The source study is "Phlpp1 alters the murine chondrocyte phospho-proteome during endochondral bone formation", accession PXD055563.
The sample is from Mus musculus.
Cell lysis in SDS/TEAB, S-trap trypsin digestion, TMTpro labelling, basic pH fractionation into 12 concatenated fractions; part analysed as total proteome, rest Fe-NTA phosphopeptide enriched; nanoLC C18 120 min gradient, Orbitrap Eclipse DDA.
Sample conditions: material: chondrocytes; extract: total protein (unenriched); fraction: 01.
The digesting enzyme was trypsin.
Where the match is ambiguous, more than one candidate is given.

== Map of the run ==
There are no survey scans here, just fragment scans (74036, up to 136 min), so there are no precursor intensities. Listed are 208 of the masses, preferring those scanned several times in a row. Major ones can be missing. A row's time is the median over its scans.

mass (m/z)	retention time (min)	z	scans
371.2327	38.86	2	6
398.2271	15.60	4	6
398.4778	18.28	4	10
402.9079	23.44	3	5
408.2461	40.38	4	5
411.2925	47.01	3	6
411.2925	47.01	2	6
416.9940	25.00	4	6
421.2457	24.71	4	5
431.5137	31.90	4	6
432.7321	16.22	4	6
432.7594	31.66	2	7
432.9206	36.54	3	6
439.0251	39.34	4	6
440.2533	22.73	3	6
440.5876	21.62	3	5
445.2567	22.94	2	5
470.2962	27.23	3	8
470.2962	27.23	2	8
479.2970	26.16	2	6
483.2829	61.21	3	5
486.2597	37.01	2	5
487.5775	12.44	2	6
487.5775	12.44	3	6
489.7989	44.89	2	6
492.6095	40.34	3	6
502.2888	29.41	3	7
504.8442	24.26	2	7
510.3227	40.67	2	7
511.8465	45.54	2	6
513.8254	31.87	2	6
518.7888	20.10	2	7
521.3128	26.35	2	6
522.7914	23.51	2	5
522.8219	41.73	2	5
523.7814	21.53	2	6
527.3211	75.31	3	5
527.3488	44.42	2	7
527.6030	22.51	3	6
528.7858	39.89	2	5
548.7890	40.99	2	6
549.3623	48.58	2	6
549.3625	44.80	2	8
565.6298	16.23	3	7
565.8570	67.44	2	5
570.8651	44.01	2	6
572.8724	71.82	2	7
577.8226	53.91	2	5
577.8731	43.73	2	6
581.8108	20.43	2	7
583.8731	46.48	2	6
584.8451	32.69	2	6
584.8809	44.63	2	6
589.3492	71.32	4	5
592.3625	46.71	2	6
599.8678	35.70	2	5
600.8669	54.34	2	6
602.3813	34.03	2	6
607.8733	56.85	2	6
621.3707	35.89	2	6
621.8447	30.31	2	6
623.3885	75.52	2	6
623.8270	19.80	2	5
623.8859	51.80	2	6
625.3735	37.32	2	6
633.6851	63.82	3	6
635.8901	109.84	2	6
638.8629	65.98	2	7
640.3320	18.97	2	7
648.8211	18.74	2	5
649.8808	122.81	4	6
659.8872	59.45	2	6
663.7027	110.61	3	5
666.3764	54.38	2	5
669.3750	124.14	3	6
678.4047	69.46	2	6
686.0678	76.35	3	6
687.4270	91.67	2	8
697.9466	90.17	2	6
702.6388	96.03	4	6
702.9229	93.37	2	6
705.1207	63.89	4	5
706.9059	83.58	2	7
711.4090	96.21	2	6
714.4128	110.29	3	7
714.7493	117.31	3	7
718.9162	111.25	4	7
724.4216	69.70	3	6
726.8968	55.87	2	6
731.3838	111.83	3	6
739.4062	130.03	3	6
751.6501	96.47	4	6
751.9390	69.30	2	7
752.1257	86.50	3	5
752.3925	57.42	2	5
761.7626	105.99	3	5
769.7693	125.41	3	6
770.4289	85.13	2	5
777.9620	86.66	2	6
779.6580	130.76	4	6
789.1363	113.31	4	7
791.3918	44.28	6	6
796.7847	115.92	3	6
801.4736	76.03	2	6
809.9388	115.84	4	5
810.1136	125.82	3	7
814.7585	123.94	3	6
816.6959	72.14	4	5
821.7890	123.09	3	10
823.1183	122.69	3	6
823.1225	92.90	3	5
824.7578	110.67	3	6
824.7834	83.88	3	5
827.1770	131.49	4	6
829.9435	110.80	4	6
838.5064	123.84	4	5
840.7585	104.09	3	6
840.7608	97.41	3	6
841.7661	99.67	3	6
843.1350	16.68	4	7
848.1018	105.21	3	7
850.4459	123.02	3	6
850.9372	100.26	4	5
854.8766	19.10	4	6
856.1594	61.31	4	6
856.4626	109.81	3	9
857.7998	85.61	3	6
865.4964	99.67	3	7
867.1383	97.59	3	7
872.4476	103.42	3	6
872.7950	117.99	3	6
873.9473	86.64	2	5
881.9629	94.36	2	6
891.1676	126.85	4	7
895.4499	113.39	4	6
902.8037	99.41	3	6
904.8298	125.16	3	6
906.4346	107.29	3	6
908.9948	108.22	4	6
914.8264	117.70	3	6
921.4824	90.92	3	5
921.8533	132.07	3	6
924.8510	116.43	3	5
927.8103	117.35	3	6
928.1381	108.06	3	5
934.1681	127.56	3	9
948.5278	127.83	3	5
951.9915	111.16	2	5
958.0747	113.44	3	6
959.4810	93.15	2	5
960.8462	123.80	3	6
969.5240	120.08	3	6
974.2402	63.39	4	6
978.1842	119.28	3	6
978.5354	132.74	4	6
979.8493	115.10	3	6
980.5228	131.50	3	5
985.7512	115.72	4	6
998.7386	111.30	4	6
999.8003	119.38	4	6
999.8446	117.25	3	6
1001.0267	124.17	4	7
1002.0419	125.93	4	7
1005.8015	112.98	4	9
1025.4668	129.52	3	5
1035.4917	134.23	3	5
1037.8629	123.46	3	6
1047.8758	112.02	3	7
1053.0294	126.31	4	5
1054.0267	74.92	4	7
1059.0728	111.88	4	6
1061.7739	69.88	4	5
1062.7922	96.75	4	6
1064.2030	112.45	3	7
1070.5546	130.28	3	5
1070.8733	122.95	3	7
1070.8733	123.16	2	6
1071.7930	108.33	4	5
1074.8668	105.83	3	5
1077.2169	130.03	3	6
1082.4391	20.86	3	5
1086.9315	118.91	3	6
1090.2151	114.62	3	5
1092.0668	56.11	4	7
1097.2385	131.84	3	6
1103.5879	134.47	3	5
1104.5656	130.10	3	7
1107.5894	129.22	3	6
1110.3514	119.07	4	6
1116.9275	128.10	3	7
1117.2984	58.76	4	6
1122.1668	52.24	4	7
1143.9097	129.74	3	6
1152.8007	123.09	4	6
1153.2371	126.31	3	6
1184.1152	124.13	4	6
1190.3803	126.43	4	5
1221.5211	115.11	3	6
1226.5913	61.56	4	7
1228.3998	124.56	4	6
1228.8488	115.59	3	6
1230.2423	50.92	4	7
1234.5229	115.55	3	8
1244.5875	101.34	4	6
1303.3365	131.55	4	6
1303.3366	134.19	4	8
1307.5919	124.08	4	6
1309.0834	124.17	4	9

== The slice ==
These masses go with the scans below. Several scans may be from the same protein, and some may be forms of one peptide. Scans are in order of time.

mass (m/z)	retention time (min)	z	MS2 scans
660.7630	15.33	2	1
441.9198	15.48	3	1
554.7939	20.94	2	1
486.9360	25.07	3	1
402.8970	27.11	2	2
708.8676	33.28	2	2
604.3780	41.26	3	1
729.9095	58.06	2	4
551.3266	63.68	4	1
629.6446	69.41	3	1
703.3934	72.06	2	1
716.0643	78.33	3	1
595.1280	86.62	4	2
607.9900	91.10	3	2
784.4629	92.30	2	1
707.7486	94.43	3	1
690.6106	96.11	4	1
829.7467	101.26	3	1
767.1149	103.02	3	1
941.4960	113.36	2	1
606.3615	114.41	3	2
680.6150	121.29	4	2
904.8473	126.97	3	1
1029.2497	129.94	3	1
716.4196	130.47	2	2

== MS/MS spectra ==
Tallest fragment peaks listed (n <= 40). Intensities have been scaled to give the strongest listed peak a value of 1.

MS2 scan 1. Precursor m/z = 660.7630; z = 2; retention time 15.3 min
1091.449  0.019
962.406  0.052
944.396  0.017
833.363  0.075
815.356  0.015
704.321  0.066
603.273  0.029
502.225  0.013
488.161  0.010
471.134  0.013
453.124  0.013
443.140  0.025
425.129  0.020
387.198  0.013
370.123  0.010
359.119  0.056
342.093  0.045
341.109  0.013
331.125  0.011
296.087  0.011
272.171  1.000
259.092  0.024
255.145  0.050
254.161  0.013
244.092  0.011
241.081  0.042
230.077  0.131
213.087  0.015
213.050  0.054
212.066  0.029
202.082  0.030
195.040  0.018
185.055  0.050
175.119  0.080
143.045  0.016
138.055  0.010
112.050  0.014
What it could be:
1) DNEEETTDDPR (near certain, 99%)
Protein: Cell division cycle 5-like protein (Cdc5l, Q6A068)
Annotated peaks: y2 (272.17); b2 (230.08); y1 (175.12); y7 (833.36); y6 (704.32); b3 (359.12); b2-NH3 (213.05); y8 (962.41); y2-NH3 (255.15); b3-NH3 (342.09); int(EE-H2O) (241.08); a2 (202.08); y5 (603.27); b2-H2O (212.07); int(EE) (259.09); y9 (1091.45); y8-H2O (944.40); y7-H2O (815.36); int(DP) (213.09); b3-H2O (341.11); y4 (502.23); y2-H2O (254.16); y3 (387.20); b4-NH3 (471.13); int(NE) (244.09); a3 (331.13); b4 (488.16)

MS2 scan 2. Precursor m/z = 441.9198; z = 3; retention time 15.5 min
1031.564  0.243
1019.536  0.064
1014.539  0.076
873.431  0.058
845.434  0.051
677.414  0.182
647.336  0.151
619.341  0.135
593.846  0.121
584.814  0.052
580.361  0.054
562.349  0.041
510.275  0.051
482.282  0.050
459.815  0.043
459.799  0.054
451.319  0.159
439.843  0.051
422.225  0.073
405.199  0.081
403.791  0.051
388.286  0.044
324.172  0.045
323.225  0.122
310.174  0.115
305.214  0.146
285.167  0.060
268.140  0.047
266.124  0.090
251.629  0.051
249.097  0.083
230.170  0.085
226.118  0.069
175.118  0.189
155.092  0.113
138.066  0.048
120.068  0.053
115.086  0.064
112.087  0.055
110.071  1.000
What it could be:
1) HQRPQPEK(+304.21) (near certain, 99%)
Protein: Pre-mRNA-splicing factor SLU7 (Slu7, Q8BHJ9)
Annotated peaks: imm(H) (110.07); y3 (677.41); y1 (451.32); b5 (647.34); cleaved tag (305.21); a5 (619.34); y7^2 (593.85); b2 (266.12); b2-NH3 (249.10); b3-NH3 (405.20); b3 (422.23); int(PQ) (226.12); int(QR) (285.17); b7 (873.43); imm(R-NH3) (112.09); y2 (580.36); b4-NH3^2 (251.63); int(QRPQ) (510.28); a7 (845.43); b5^2 (324.17); y2-H2O (562.35)

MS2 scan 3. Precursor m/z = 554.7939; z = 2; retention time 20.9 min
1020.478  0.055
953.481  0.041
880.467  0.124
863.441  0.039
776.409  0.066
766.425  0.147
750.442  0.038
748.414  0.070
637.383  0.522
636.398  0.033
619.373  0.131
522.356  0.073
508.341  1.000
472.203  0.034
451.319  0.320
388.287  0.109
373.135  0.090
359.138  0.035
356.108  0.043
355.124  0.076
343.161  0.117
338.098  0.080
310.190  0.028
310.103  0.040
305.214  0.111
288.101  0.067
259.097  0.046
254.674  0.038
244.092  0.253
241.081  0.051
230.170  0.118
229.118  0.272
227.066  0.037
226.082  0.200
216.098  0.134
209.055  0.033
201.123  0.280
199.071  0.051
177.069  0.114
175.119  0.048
What it could be:
1) VENEEGK(+304.21) (near certain, 99%)
Protein: Activator of 90 kDa heat shock protein ATPase homolog 1 (Ahsa1, Q8BK64)
Annotated peaks: y2 (508.34); y3 (637.38); y1 (451.32); a2 (201.12); b2 (229.12); int(EN) (244.09); int(EN-H2O) (226.08); y4 (766.43); int(EN-CO) (216.10); y3-H2O (619.37); y5 (880.47); b3 (343.16); cleaved tag (305.21); int(ENE) (373.14); int(ENE-H2O) (355.12); y4-H2O (748.41); y5-NH3 (863.44); b4 (472.20)

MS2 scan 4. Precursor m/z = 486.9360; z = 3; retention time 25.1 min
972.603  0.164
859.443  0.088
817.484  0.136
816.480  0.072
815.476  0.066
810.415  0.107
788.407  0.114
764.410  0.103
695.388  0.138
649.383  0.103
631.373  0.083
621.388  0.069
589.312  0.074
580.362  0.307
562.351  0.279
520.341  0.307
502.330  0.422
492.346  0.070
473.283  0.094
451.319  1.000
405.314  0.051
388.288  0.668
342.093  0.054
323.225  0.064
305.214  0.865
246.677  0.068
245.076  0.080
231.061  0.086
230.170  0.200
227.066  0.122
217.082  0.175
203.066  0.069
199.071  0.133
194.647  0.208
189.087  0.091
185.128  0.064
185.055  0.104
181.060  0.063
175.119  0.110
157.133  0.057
What it could be:
1) K(+304.21)SEDDEK(+304.21) (very likely, 85%)
2) (+304.21)-KSEDDEK(+304.21) (long shot, 5%)
Protein: SAP domain-containing ribonucleoprotein (Sarnp, Q9D1J3)
Annotated peaks for the first candidate: y1 (451.32); cleaved tag (305.21); b2-H2O (502.33); b2 (520.34); y2 (580.36); y2-H2O (562.35); int(SE) (217.08); y3 (695.39); int(SE-H2O) (199.07); int(ED-H2O) (227.07); y4 (810.42); b4 (764.41); b3 (649.38); int(SE-CO) (189.09); int(DD) (231.06); b3-H2O (631.37); int(ED) (245.08); a2 (492.35); int(DD-CO) (203.07); a3 (621.39); a1 (405.31)

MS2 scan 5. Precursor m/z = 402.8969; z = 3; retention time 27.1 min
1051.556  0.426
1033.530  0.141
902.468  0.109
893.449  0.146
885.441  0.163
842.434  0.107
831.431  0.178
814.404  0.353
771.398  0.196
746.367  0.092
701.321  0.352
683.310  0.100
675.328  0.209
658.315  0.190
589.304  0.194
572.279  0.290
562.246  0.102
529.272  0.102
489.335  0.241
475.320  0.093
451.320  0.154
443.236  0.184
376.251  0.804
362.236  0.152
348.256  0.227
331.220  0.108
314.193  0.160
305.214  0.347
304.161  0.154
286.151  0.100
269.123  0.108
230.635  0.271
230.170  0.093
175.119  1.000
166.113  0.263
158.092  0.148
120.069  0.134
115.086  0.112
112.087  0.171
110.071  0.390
What it could be:
1) (+304.21)-ALEEERR (near certain, 99%)
Protein: Pleckstrin homology-like domain family B member 1 (Phldb1, Q6PDH0) (or a close relative)
Annotated peaks: y1 (175.12); b1 (376.25); y6-NH3 (814.40); y5-NH3 (701.32); cleaved tag (305.21); y4-NH3 (572.28); y3^2 (230.64); y2^2 (166.11); b2 (489.34); a1 (348.26); y4 (589.30); y3-NH3 (443.24); y6 (831.43); imm(R-NH3) (112.09); y2-NH3 (314.19); y1-NH3 (158.09); y2 (331.22); y4-H2O^2 (286.15)

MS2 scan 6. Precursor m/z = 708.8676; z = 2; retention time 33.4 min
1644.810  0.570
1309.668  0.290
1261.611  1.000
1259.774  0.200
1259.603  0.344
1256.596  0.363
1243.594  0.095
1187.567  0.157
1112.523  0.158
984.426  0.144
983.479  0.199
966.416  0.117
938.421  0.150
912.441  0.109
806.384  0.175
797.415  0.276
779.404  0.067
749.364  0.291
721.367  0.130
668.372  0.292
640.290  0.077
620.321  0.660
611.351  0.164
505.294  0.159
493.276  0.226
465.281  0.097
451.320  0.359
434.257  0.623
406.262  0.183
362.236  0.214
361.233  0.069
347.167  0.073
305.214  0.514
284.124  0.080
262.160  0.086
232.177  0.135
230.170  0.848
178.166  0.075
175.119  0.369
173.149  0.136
What it could be:
1) (+304.21)-EADEGC(+57.02)K(+304.21) (near certain, 99%)
Protein: Regulation of nuclear pre-mRNA domain-containing protein 1B (Rprd1b, Q9CSU0)
Annotated peaks: b3 (620.32); b1 (434.26); cleaved tag (305.21); y1 (451.32); y3 (668.37); b4 (749.36); y4 (797.42); y6 (983.48); a1 (406.26); b5 (806.38); y2 (611.35); b2 (505.29); a6 (938.42); a4 (721.37); b6 (966.42); y5 (912.44); y4-H2O (779.40)

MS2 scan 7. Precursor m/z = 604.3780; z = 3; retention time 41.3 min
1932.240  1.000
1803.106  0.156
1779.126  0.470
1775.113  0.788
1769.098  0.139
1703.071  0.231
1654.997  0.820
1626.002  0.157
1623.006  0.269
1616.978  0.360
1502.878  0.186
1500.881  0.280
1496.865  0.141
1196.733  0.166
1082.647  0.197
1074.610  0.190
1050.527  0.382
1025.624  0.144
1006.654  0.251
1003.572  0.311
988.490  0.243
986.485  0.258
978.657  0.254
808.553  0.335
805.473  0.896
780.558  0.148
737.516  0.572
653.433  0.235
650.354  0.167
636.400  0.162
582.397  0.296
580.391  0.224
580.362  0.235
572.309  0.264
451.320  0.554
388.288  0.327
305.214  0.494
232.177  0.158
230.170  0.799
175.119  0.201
What it could be:
1) (+304.21)-K(+304.21)APTPQEK(+304.21) (near certain, 99%)
Protein: General transcription factor IIF subunit 1 (Gtf2f1, Q3THK3)
Annotated peaks: y4 (805.47); b1 (737.52); y1 (451.32); cleaved tag (305.21); b2 (808.55); y6 (1003.57); a4 (978.66); b4 (1006.65); y2 (580.36); y7 (1074.61); a2 (780.56)

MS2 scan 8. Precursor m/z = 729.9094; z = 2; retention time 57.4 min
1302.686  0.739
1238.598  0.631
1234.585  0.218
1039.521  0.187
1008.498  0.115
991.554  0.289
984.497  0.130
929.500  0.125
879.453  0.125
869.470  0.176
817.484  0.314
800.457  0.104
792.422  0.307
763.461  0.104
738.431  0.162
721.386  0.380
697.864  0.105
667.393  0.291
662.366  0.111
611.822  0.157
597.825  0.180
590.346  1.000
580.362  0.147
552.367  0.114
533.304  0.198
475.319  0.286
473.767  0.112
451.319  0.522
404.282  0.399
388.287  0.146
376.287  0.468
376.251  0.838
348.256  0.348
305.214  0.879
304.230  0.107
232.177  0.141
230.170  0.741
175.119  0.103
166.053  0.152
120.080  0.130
What it could be:
1) (+304.21)-AVDMASEK(+304.21) (near certain, 99%)
Protein: SAP domain-containing ribonucleoprotein (Sarnp, Q9D1J3)
Annotated peaks: b3 (590.35); cleaved tag (305.21); b1 (376.25); y1 (451.32); b4 (721.39); a1 (348.26); b5 (792.42); y3 (667.39); b2 (475.32); y5 (869.47); y4 (738.43); y2 (580.36); y6 (984.50); b6 (879.45); b7 (1008.50)

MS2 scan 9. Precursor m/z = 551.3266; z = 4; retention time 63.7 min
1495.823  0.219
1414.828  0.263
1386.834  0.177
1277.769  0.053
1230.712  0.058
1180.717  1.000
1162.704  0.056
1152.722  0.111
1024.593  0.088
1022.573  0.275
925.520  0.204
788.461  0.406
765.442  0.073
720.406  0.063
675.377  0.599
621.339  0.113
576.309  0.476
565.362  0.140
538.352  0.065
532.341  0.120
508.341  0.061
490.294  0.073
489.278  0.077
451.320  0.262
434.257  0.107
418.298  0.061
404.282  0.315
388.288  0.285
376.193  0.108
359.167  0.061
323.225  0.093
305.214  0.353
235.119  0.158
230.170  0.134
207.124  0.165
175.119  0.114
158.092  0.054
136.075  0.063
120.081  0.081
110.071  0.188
What it could be:
1) (+304.21)-VQTDK(+304.21)PHLVSLGSGR (near certain, 99%)
Protein: Pleckstrin homology-like domain family B member 1 (Phldb1, Q6PDH0)
Annotated peaks: b5 (1180.72); y7 (675.38); y6 (576.31); y8 (788.46); cleaved tag (305.21); b1 (404.28); y10 (1022.57); b7 (1414.83); y9 (925.52); imm(H) (110.07); a7 (1386.83); int(PH-CO) (207.12); int(PH) (235.12); b2 (532.34); y1 (175.12); a5 (1152.72); y4 (376.19); y5 (489.28); y4-NH3 (359.17); b5-H2O (1162.70); y1-NH3 (158.09); b6 (1277.77)

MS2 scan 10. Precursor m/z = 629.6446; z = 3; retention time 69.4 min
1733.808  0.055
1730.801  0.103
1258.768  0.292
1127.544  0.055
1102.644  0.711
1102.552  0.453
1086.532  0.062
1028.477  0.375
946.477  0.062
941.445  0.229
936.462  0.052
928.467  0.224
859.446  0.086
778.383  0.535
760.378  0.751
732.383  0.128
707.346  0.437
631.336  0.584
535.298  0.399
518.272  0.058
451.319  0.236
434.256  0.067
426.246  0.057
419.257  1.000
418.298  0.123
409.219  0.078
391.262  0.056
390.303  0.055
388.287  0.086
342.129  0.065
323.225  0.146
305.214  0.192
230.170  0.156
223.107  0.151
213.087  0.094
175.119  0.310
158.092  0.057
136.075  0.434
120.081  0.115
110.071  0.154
What it could be:
1) (+304.21)-NPDEVSYAGDNFVR (near certain, 99%)
Protein: Pre-mRNA-splicing factor SLU7 (Slu7, Q8BHJ9)
Annotated peaks: b1 (419.26); b4 (760.38); b3 (631.34); y7 (778.38); y6 (707.35); imm(Y) (136.08); y4 (535.30); y9 (1028.48); y1 (175.12); y8 (941.45); b6-H2O (928.47); cleaved tag (305.21); a4 (732.38); imm(F) (120.08); int(PD) (213.09); b5 (859.45); int(PDE) (342.13); b6 (946.48); y4-NH3 (518.27); y1-NH3 (158.09); a1 (391.26); y10 (1127.54)

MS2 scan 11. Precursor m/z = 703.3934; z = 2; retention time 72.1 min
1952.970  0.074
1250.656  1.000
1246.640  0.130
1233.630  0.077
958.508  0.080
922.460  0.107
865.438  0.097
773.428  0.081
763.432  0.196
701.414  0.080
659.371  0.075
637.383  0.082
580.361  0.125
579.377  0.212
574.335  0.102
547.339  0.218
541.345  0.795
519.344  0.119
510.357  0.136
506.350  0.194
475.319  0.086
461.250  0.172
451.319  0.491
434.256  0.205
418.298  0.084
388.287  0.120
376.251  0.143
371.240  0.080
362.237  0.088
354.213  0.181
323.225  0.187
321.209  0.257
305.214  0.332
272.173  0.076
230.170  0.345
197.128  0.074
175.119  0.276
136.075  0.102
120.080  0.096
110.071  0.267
What it could be:
1) (+304.21)-AC(+57.02)TIDGLPVR (near certain, 99%)
Protein: Pleckstrin homology-like domain family B member 1 (Phldb1, Q6PDH0)
Annotated peaks: y5 (541.35); cleaved tag (305.21); y1 (175.12); y3-NH3 (354.21); b1 (376.25); b6 (922.46); b5 (865.44); y3 (371.24)

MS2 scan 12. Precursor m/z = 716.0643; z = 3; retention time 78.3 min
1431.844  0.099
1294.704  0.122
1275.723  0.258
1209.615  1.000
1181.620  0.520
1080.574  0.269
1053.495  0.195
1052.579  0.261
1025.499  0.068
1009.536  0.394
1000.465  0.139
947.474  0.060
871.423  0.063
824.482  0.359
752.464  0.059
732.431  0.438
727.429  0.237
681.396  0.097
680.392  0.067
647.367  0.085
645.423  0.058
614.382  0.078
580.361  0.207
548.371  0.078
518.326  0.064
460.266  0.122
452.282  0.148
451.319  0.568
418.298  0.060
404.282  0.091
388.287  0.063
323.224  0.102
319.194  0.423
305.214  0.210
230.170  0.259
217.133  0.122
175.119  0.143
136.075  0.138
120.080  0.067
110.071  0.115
What it could be:
1) (+304.21)-RGVDYNAEIPFEK(+304.21) (near certain, 99%)
Protein: Cell division cycle 5-like protein (Cdc5l, Q6A068)
Annotated peaks: b8 (1209.62); y1 (451.32); a8 (1181.62); b4 (732.43); b6 (1009.54); y4 (824.48); b7 (1080.57); a7 (1052.58); y3 (727.43); cleaved tag (305.21); y2 (580.36); imm(Y) (136.08); imm(F) (120.08)

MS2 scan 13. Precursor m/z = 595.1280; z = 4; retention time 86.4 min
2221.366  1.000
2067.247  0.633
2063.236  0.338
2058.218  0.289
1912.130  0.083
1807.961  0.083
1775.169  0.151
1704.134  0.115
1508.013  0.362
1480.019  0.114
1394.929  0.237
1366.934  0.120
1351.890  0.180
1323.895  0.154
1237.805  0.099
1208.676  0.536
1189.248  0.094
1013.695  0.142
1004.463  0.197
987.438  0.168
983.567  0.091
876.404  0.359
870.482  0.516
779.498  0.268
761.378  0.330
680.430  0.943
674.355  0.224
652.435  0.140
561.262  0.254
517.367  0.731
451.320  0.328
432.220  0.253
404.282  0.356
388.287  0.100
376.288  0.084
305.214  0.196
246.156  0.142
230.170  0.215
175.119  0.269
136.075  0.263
What it could be:
1) (+304.21)-K(+304.21)K(+304.21)PGALPVAWLER (near certain, 99%)
Protein: GPI-anchor transamidase component GPAA1 (Gpaa1, Q9WTK3)
Annotated peaks: y11 (1208.68); y7 (870.48); b6 (1508.01); y1 (175.12); b5 (1394.93); y5 (674.36); cleaved tag (305.21); b4 (1323.90); b9 (1775.17); a5 (1366.93); b8 (1704.13); a6 (1480.02); precursor^2 (1189.25); y8 (983.57)

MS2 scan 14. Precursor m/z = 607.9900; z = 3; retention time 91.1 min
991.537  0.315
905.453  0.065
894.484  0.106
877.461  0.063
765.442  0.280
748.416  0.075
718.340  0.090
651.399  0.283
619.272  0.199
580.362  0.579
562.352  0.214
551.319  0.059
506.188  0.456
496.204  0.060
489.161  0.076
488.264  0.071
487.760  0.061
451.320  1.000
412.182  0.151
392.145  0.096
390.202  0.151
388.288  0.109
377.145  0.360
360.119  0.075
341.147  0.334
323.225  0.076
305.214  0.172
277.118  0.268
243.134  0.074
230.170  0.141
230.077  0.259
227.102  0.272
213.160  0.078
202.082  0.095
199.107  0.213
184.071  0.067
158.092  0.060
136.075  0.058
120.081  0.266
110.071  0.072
What it could be:
1) NDFEIVLPENAEK(+304.21) (near certain, 99%)
Protein: Cell division cycle 5-like protein (Cdc5l, Q6A068)
Annotated peaks: y1 (451.32); y2 (580.36); b4 (506.19); b3 (377.15); int(PEN) (341.15); y6 (991.54); y3 (651.40); y4 (765.44); int(PE) (227.10); int(FE) (277.12); imm(F) (120.08); b2 (230.08); y2-H2O (562.35); int(PE-CO) (199.11); b5 (619.27); cleaved tag (305.21); int(PENA) (412.18); int(FEI) (390.20); y5 (894.48); int(DFE) (392.15); a2 (202.08); b6 (718.34); int(IV) (213.16); b4-NH3 (489.16); b3-NH3 (360.12); y4-NH3 (748.42); int(EI) (243.13); y6-NH3^2 isotope (488.26); y5-NH3 (877.46); y6-NH3^2 (487.76)

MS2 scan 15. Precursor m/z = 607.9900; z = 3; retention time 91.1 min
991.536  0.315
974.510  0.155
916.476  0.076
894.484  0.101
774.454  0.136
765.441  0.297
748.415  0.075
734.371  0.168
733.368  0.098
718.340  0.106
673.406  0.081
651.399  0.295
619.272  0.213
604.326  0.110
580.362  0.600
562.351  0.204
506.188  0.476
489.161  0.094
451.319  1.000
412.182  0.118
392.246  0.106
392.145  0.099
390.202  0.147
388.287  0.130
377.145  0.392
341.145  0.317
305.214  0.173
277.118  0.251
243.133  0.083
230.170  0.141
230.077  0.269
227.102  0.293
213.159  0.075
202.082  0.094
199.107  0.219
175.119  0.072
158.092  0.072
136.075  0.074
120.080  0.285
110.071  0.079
Same precursor as scan 14 and at about the same time. The peaks in common include that scan's b5, b6, y1, y2, y3, y4, y5 and y6.
What it could be:
1) NDFEIVLPENAEK(+304.21) (near certain, 99%)
Protein: Cell division cycle 5-like protein (Cdc5l, Q6A068)
Annotated peaks: y1 (451.32); y2 (580.36); b4 (506.19); b3 (377.15); int(PEN) (341.15); y6 (991.54); y4 (765.44); y3 (651.40); int(PE) (227.10); imm(F) (120.08); b2 (230.08); int(FE) (277.12); int(PE-CO) (199.11); b5 (619.27); y2-H2O (562.35); cleaved tag (305.21); y6-NH3 (974.51); int(FEI) (390.20); int(PENA) (412.18); b6 (718.34); y5 (894.48); int(DFE) (392.15); a2 (202.08); b4-NH3 (489.16); int(EI) (243.13); int(IV) (213.16); y4-NH3 (748.42)

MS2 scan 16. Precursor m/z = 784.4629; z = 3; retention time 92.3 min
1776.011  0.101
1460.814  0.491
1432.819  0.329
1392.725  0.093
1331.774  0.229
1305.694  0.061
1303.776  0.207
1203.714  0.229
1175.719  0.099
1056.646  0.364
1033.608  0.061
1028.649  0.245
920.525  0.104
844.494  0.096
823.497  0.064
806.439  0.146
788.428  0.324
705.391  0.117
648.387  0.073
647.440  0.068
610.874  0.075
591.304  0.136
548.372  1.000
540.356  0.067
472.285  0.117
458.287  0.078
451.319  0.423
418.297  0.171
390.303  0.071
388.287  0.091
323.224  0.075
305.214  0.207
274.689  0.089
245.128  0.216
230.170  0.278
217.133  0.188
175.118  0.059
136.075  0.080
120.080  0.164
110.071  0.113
What it could be:
1) (+304.21)-ARPNTVIFQEPFVPK(+304.21) (near certain, 99%)
Protein: Targeting protein for Xklp2 (Tpx2, A2APB8)
Annotated peaks: y2 (548.37); b10 (1460.81); y1 (451.32); b7 (1056.65); a10 (1432.82); a7 (1028.65); b8 (1203.71); b9 (1331.77); int(PF) (245.13); a9 (1303.78); cleaved tag (305.21); int(PF-CO) (217.13); imm(F) (120.08); b6^2 (472.29); a8 (1175.72); b5 (844.49); y2^2 (274.69); y3 (647.44)

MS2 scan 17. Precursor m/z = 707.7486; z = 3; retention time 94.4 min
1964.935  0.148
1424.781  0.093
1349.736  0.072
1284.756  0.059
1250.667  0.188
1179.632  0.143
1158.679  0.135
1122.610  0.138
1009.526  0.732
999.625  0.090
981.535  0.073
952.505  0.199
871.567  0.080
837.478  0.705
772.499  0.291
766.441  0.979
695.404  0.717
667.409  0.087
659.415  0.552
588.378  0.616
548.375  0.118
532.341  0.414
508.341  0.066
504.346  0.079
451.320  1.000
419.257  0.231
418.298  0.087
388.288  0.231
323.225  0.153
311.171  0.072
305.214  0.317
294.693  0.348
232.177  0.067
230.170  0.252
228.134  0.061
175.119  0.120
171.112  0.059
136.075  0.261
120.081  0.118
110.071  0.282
What it could be:
1) (+304.21)-NLYAAN(+0.98)GIGAVLAHK(+304.21) (near certain, 99%)
Protein: RNA polymerase-associated protein CTR9 homolog (Ctr9, Q62018)
Annotated peaks: y1 (451.32); b4 (766.44); b7 (1009.53); b3 (695.40); b5 (837.48); y2 (588.38); y3 (659.42); b2 (532.34); y2^2 (294.69); cleaved tag (305.21); y4 (772.50); imm(H) (110.07); imm(Y) (136.08); b1 (419.26); b6 (952.51); b10 (1250.67); b9 (1179.63); b8 (1122.61); y7 (999.63); a3 (667.41); y5 (871.57); a2 (504.35); a7 (981.54); b11 (1349.74); int(GIG) (228.13); y10 (1284.76); int(GI) (171.11)

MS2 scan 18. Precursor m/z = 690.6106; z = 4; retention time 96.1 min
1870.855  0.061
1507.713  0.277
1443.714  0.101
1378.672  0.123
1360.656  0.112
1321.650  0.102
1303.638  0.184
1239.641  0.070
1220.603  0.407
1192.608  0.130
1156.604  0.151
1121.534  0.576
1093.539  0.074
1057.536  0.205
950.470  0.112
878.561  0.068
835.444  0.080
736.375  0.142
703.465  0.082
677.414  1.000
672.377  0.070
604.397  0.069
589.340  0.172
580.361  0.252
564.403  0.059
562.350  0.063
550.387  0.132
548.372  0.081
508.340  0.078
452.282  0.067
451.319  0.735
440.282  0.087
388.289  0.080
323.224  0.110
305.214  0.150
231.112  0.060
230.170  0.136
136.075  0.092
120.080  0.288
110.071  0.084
What it could be:
1) (+304.21)-FHM(+15.99)VDGNVTGEFTDLVPEK(+304.21) (near certain, 99%)
Protein: Activator of 90 kDa heat shock protein ATPase homolog 1 (Ahsa1, Q8BK64)
Annotated peaks: y3 (677.41); y1 (451.32); b7 (1121.53); b8 (1220.60); imm(F) (120.08); b11 (1507.71); y2 (580.36); b7-CH4SO (1057.54); b9-H2O (1303.64); b2 (589.34); b8-CH4SO (1156.60); cleaved tag (305.21); b3 (736.38); a8 (1192.61); b10 (1378.67); b10-H2O (1360.66); b5 (950.47); b9 (1321.65); b11-CH4SO (1443.71); imm(H) (110.07); b4 (835.44); a7 (1093.54); b3-CH4SO (672.38); b1 (452.28); y2-H2O (562.35); b14 (1870.86)

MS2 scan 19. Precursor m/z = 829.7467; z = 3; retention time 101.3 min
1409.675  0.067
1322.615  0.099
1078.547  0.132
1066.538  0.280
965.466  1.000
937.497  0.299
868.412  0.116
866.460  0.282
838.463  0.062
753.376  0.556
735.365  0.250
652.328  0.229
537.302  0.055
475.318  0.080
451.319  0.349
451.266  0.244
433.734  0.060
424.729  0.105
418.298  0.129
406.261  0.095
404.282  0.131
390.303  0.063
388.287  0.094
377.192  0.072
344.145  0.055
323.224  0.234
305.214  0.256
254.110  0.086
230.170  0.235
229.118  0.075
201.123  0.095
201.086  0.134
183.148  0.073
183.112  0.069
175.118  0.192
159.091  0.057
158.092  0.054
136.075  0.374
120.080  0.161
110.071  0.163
What it could be:
1) (+304.21)-TMDTLAEVEDIPSSQDLYR (near certain, 99%)
Protein: Dynein axonemal assembly factor 5 (Dnaaf5, B9EJR8)
Annotated peaks: y8 (965.47); b4 (753.38); imm(Y) (136.08); b6 (937.50); b5 (866.46); b7 (1066.54); cleaved tag (305.21); b4-H2O (735.37); y3 (451.27); b3 (652.33); y1 (175.12); int(AE) (201.09); y9 (1078.55); y7 (868.41); y11 (1322.62); int(EV-CO) (201.12); b1 (406.26); int(EV) (229.12); b10 (1409.68); a5 (838.46); b2 (537.30); int(VED) (344.15); y1-NH3 (158.09)

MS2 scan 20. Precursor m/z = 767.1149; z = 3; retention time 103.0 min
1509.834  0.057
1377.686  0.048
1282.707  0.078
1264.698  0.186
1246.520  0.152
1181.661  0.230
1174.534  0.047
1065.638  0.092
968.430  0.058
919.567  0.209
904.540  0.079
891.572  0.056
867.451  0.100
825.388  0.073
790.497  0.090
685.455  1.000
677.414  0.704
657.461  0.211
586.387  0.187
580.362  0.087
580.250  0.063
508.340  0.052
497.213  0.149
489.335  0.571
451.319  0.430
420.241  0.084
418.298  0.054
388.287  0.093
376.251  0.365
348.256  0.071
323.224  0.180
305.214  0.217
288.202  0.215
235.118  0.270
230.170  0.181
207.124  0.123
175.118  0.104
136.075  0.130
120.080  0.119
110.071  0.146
What it could be:
1) (+304.21)-ALPVPHFDTINLPEK(+304.21) (near certain, 99%)
Protein: Targeting protein for Xklp2 (Tpx2, A2APB8)
Annotated peaks: b4 (685.46); y3 (677.41); b2 (489.34); y1 (451.32); b1 (376.25); int(PH) (235.12); b8 (1181.66); cleaved tag (305.21); a4 (657.46); b6 (919.57); b3 (586.39); b9-H2O (1264.70); int(PHFD) (497.21); imm(H) (110.07); int(PH-CO) (207.12); imm(F) (120.08); y4 (790.50); y2 (580.36); y5 (904.54); b9 (1282.71); a1 (348.26); b11 (1509.83); a6 (891.57)

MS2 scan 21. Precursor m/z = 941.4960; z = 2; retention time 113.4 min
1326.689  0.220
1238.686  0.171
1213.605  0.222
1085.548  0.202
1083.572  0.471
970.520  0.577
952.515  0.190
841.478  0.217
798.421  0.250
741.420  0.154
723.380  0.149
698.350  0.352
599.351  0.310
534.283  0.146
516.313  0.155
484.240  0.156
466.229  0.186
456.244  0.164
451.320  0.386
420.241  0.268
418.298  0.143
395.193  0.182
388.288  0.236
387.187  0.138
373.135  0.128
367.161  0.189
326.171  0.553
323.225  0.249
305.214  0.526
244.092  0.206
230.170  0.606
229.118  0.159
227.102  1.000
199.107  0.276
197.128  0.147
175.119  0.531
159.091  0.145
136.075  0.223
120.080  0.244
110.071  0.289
What it could be: not identified

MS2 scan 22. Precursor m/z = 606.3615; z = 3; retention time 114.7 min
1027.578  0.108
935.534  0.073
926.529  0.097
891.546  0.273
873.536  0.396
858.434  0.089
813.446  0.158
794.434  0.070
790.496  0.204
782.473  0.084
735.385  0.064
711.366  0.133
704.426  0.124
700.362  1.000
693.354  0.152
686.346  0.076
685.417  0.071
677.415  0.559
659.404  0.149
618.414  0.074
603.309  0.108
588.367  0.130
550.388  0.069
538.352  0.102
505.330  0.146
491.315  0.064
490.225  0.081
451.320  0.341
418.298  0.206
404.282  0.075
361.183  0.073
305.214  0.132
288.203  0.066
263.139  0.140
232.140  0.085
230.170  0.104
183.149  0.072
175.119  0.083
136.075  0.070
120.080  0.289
What it could be:
1) (+304.21)-LSTAITLLPLEEGR (near certain, 99%)
Protein: Pleckstrin homology-like domain family B member 1 (Phldb1, Q6PDH0)
Annotated peaks: y6 (700.36); b4 (677.42); b6-H2O (873.54); b6 (891.55); b1 (418.30); b5 (790.50); y7 (813.45); b4-H2O (659.40); b2 (505.33); cleaved tag (305.21); b3-H2O (588.37); y9 (1027.58); y5 (603.31); y8 (926.53); y2 (232.14); y1 (175.12); y4 (490.23); y3 (361.18)

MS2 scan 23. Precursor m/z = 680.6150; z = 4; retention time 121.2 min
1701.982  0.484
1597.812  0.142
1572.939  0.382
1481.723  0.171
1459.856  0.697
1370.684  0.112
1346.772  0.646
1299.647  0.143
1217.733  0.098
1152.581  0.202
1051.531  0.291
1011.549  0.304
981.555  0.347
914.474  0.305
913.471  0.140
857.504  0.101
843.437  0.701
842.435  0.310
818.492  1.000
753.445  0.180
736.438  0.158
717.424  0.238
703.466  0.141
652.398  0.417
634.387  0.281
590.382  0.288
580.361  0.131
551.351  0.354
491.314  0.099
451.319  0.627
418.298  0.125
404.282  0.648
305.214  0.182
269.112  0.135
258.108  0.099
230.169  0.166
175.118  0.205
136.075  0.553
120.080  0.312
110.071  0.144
What it could be:
1) (+304.21)-VFTTQELVQAFTHAPAALEADR (very likely, 90%)
Protein: Activator of 90 kDa heat shock protein ATPase homolog 1 (Ahsa1, Q8BK64)
Annotated peaks: b1 (404.28); b3 (652.40); b2 (551.35); imm(F) (120.08); y8 (842.44); b3-H2O (634.39); y1 (175.12); cleaved tag (305.21); b4 (753.45); imm(H) (110.07); y9 (913.47)

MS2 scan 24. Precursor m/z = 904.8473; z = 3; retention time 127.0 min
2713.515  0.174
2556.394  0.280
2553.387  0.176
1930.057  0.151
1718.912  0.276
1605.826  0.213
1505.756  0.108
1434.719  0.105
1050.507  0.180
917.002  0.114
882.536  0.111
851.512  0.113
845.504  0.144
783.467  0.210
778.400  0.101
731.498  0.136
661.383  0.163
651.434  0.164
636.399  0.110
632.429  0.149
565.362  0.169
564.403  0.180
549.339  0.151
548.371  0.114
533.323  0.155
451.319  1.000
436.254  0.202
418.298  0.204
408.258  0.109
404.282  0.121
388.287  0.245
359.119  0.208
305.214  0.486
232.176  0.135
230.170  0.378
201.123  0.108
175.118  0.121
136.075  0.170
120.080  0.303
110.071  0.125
What it could be:
1) (+304.21)-MLQEDELRDAVLLVFANK(+304.21) (near certain, 99%)
Protein: ADP-ribosylation factor 5 (Arf5, P84084)
Annotated peaks: y1 (451.32); cleaved tag (305.21); imm(F) (120.08); y4 (783.47); b1 (436.25); b6 (1050.51); y2 (565.36); b2 (549.34); b14 (1930.06); y5 (882.54); y3 (636.40); a1 (408.26); b10 (1505.76); b9 (1434.72)

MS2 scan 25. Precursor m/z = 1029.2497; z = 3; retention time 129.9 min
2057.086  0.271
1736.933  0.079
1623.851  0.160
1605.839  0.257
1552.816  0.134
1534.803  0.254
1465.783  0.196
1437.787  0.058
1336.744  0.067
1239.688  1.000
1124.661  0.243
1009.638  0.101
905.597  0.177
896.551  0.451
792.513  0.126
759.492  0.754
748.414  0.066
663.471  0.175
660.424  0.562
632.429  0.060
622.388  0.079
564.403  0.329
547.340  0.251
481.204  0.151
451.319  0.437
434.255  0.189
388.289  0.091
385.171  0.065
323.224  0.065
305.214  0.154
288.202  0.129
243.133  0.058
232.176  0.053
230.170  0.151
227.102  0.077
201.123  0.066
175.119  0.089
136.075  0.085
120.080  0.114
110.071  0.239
What it could be:
1) (+304.21)-ELLVHLDDPESAIQDTVLEVLK(+304.21) at M+1 (near certain, 99%)
Protein: Dynein axonemal assembly factor 5 (Dnaaf5, B9EJR8)
Annotated peaks: b8 (1239.69); b4 (759.49); b3 (660.42); b5 (896.55); y1 (451.32); y2 (564.40); b12-H2O (1605.84); b11-H2O (1534.80); b2 (547.34); b7 (1124.66); imm(H) (110.07); b10 (1465.78); b1 (434.26); y5 (905.60); y3 (663.47); b12 (1623.85); cleaved tag (305.21); int(HLDD) (481.20); b11 (1552.82); y4 (792.51); b6 (1009.64); b13 (1736.93); int(PE) (227.10); b9 (1336.74); int(TV) (201.12); int(PESA) (385.17); a3 (632.43); int(LE) (243.13); a10 (1437.79)

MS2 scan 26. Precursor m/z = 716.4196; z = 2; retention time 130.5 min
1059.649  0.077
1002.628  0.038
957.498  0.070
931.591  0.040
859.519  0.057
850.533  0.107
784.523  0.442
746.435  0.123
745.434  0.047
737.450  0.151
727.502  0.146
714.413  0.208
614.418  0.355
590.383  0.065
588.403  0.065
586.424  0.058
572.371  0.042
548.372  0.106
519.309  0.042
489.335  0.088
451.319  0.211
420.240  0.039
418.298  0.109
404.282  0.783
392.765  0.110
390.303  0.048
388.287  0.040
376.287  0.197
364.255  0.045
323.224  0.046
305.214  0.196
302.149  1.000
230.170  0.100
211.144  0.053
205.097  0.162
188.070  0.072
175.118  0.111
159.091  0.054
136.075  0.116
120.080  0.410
What it could be:
1) (+304.21)-VPLIGFAGAPW (near certain, 99%)
Protein: Uroporphyrinogen decarboxylase (Urod, P70697)
Annotated peaks: y2 (302.15); b1 (404.28); b5 (784.52); imm(F) (120.08); b3 (614.42); a1 (376.29); cleaved tag (305.21); y1 (205.10); b4 (727.50); b8 (1059.65); a3 (586.42); imm(W) (159.09); int(PL) (211.14); b6 (931.59); b7 (1002.63)

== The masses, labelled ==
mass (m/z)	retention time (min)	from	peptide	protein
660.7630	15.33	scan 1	DNEEETTDDPR	Cdc5l
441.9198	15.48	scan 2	HQRPQPEK(+304.21)	Slu7
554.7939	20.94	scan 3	VENEEGK(+304.21)	Ahsa1
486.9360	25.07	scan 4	K(+304.21)SEDDEK(+304.21) (site uncertain)	Sarnp
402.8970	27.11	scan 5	(+304.21)-ALEEERR	Phldb1 (or a close relative)
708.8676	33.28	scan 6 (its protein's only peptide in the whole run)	(+304.21)-EADEGC(+57.02)K(+304.21)	Rprd1b (rests on one peptide)
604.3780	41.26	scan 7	(+304.21)-K(+304.21)APTPQEK(+304.21)	Gtf2f1
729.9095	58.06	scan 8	(+304.21)-AVDMASEK(+304.21)	Sarnp
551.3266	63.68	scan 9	(+304.21)-VQTDK(+304.21)PHLVSLGSGR	Phldb1
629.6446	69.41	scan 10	(+304.21)-NPDEVSYAGDNFVR	Slu7
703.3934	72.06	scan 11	(+304.21)-AC(+57.02)TIDGLPVR	Phldb1
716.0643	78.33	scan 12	(+304.21)-RGVDYNAEIPFEK(+304.21)	Cdc5l
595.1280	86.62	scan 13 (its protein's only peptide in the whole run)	(+304.21)-K(+304.21)K(+304.21)PGALPVAWLER	Gpaa1 (rests on one peptide)
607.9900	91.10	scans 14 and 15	NDFEIVLPENAEK(+304.21)	Cdc5l
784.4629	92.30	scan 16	(+304.21)-ARPNTVIFQEPFVPK(+304.21)	Tpx2
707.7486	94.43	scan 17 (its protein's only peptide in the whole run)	(+304.21)-NLYAAN(+0.98)GIGAVLAHK(+304.21)	Ctr9 (rests on one peptide)
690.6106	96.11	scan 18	(+304.21)-FHM(+15.99)VDGNVTGEFTDLVPEK(+304.21)	Ahsa1
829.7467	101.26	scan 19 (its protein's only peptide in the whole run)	(+304.21)-TMDTLAEVEDIPSSQDLYR	Dnaaf5 (rests on one peptide)
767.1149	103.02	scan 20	(+304.21)-ALPVPHFDTINLPEK(+304.21)	Tpx2
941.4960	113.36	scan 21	unknown	-
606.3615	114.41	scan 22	(+304.21)-LSTAITLLPLEEGR	Phldb1
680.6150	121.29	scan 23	(+304.21)-VFTTQELVQAFTHAPAALEADR	Ahsa1
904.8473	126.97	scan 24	(+304.21)-MLQEDELRDAVLLVFANK(+304.21)	Arf5
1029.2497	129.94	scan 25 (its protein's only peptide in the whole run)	(+304.21)-ELLVHLDDPESAIQDTVLEVLK(+304.21) at M+1	Dnaaf5 (rests on one peptide)
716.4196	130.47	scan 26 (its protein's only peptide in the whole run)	(+304.21)-VPLIGFAGAPW	Urod (rests on one peptide)

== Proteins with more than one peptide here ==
- Scans 1, 12, 14 and 15: 3 peptides of Cell division cycle 5-like protein (Cdc5l, Q6A068). These scans cover residues 111-121, 206-218 and 488-500 of its 802 residues.
- Scans 2 and 10: 2 peptides of Pre-mRNA-splicing factor SLU7 (Slu7, Q8BHJ9). These scans cover residues 84-91 and 303-316 of its 585 residues.
- Scans 3, 18 and 23: 3 peptides of Activator of 90 kDa heat shock protein ATPase homolog 1 (Ahsa1, Q8BK64). These scans cover residues 49-55, 225-246 and 250-268 of its 338 residues.
- Scans 4 and 8: 2 peptides of SAP domain-containing ribonucleoprotein (Sarnp, Q9D1J3). These scans cover residues 81-88 and 167-173 of its 210 residues.
- Scans 5, 9, 11 and 22: 4 peptides of Pleckstrin homology-like domain family B member 1 (Phldb1, Q6PDH0). These scans cover residues 35-63, 102-111 and 1184-1190 of its 1371 residues. 1 of the peptides could also come from a close relative.
- Scans 16 and 20: 2 peptides of Targeting protein for Xklp2 (Tpx2, A2APB8). These scans cover residues 567-581 and 626-640 of its 745 residues.
- Scans 19 and 25: 2 peptides of Dynein axonemal assembly factor 5 (Dnaaf5, B9EJR8). These scans cover residues 540-558 and 791-812 of its 853 residues.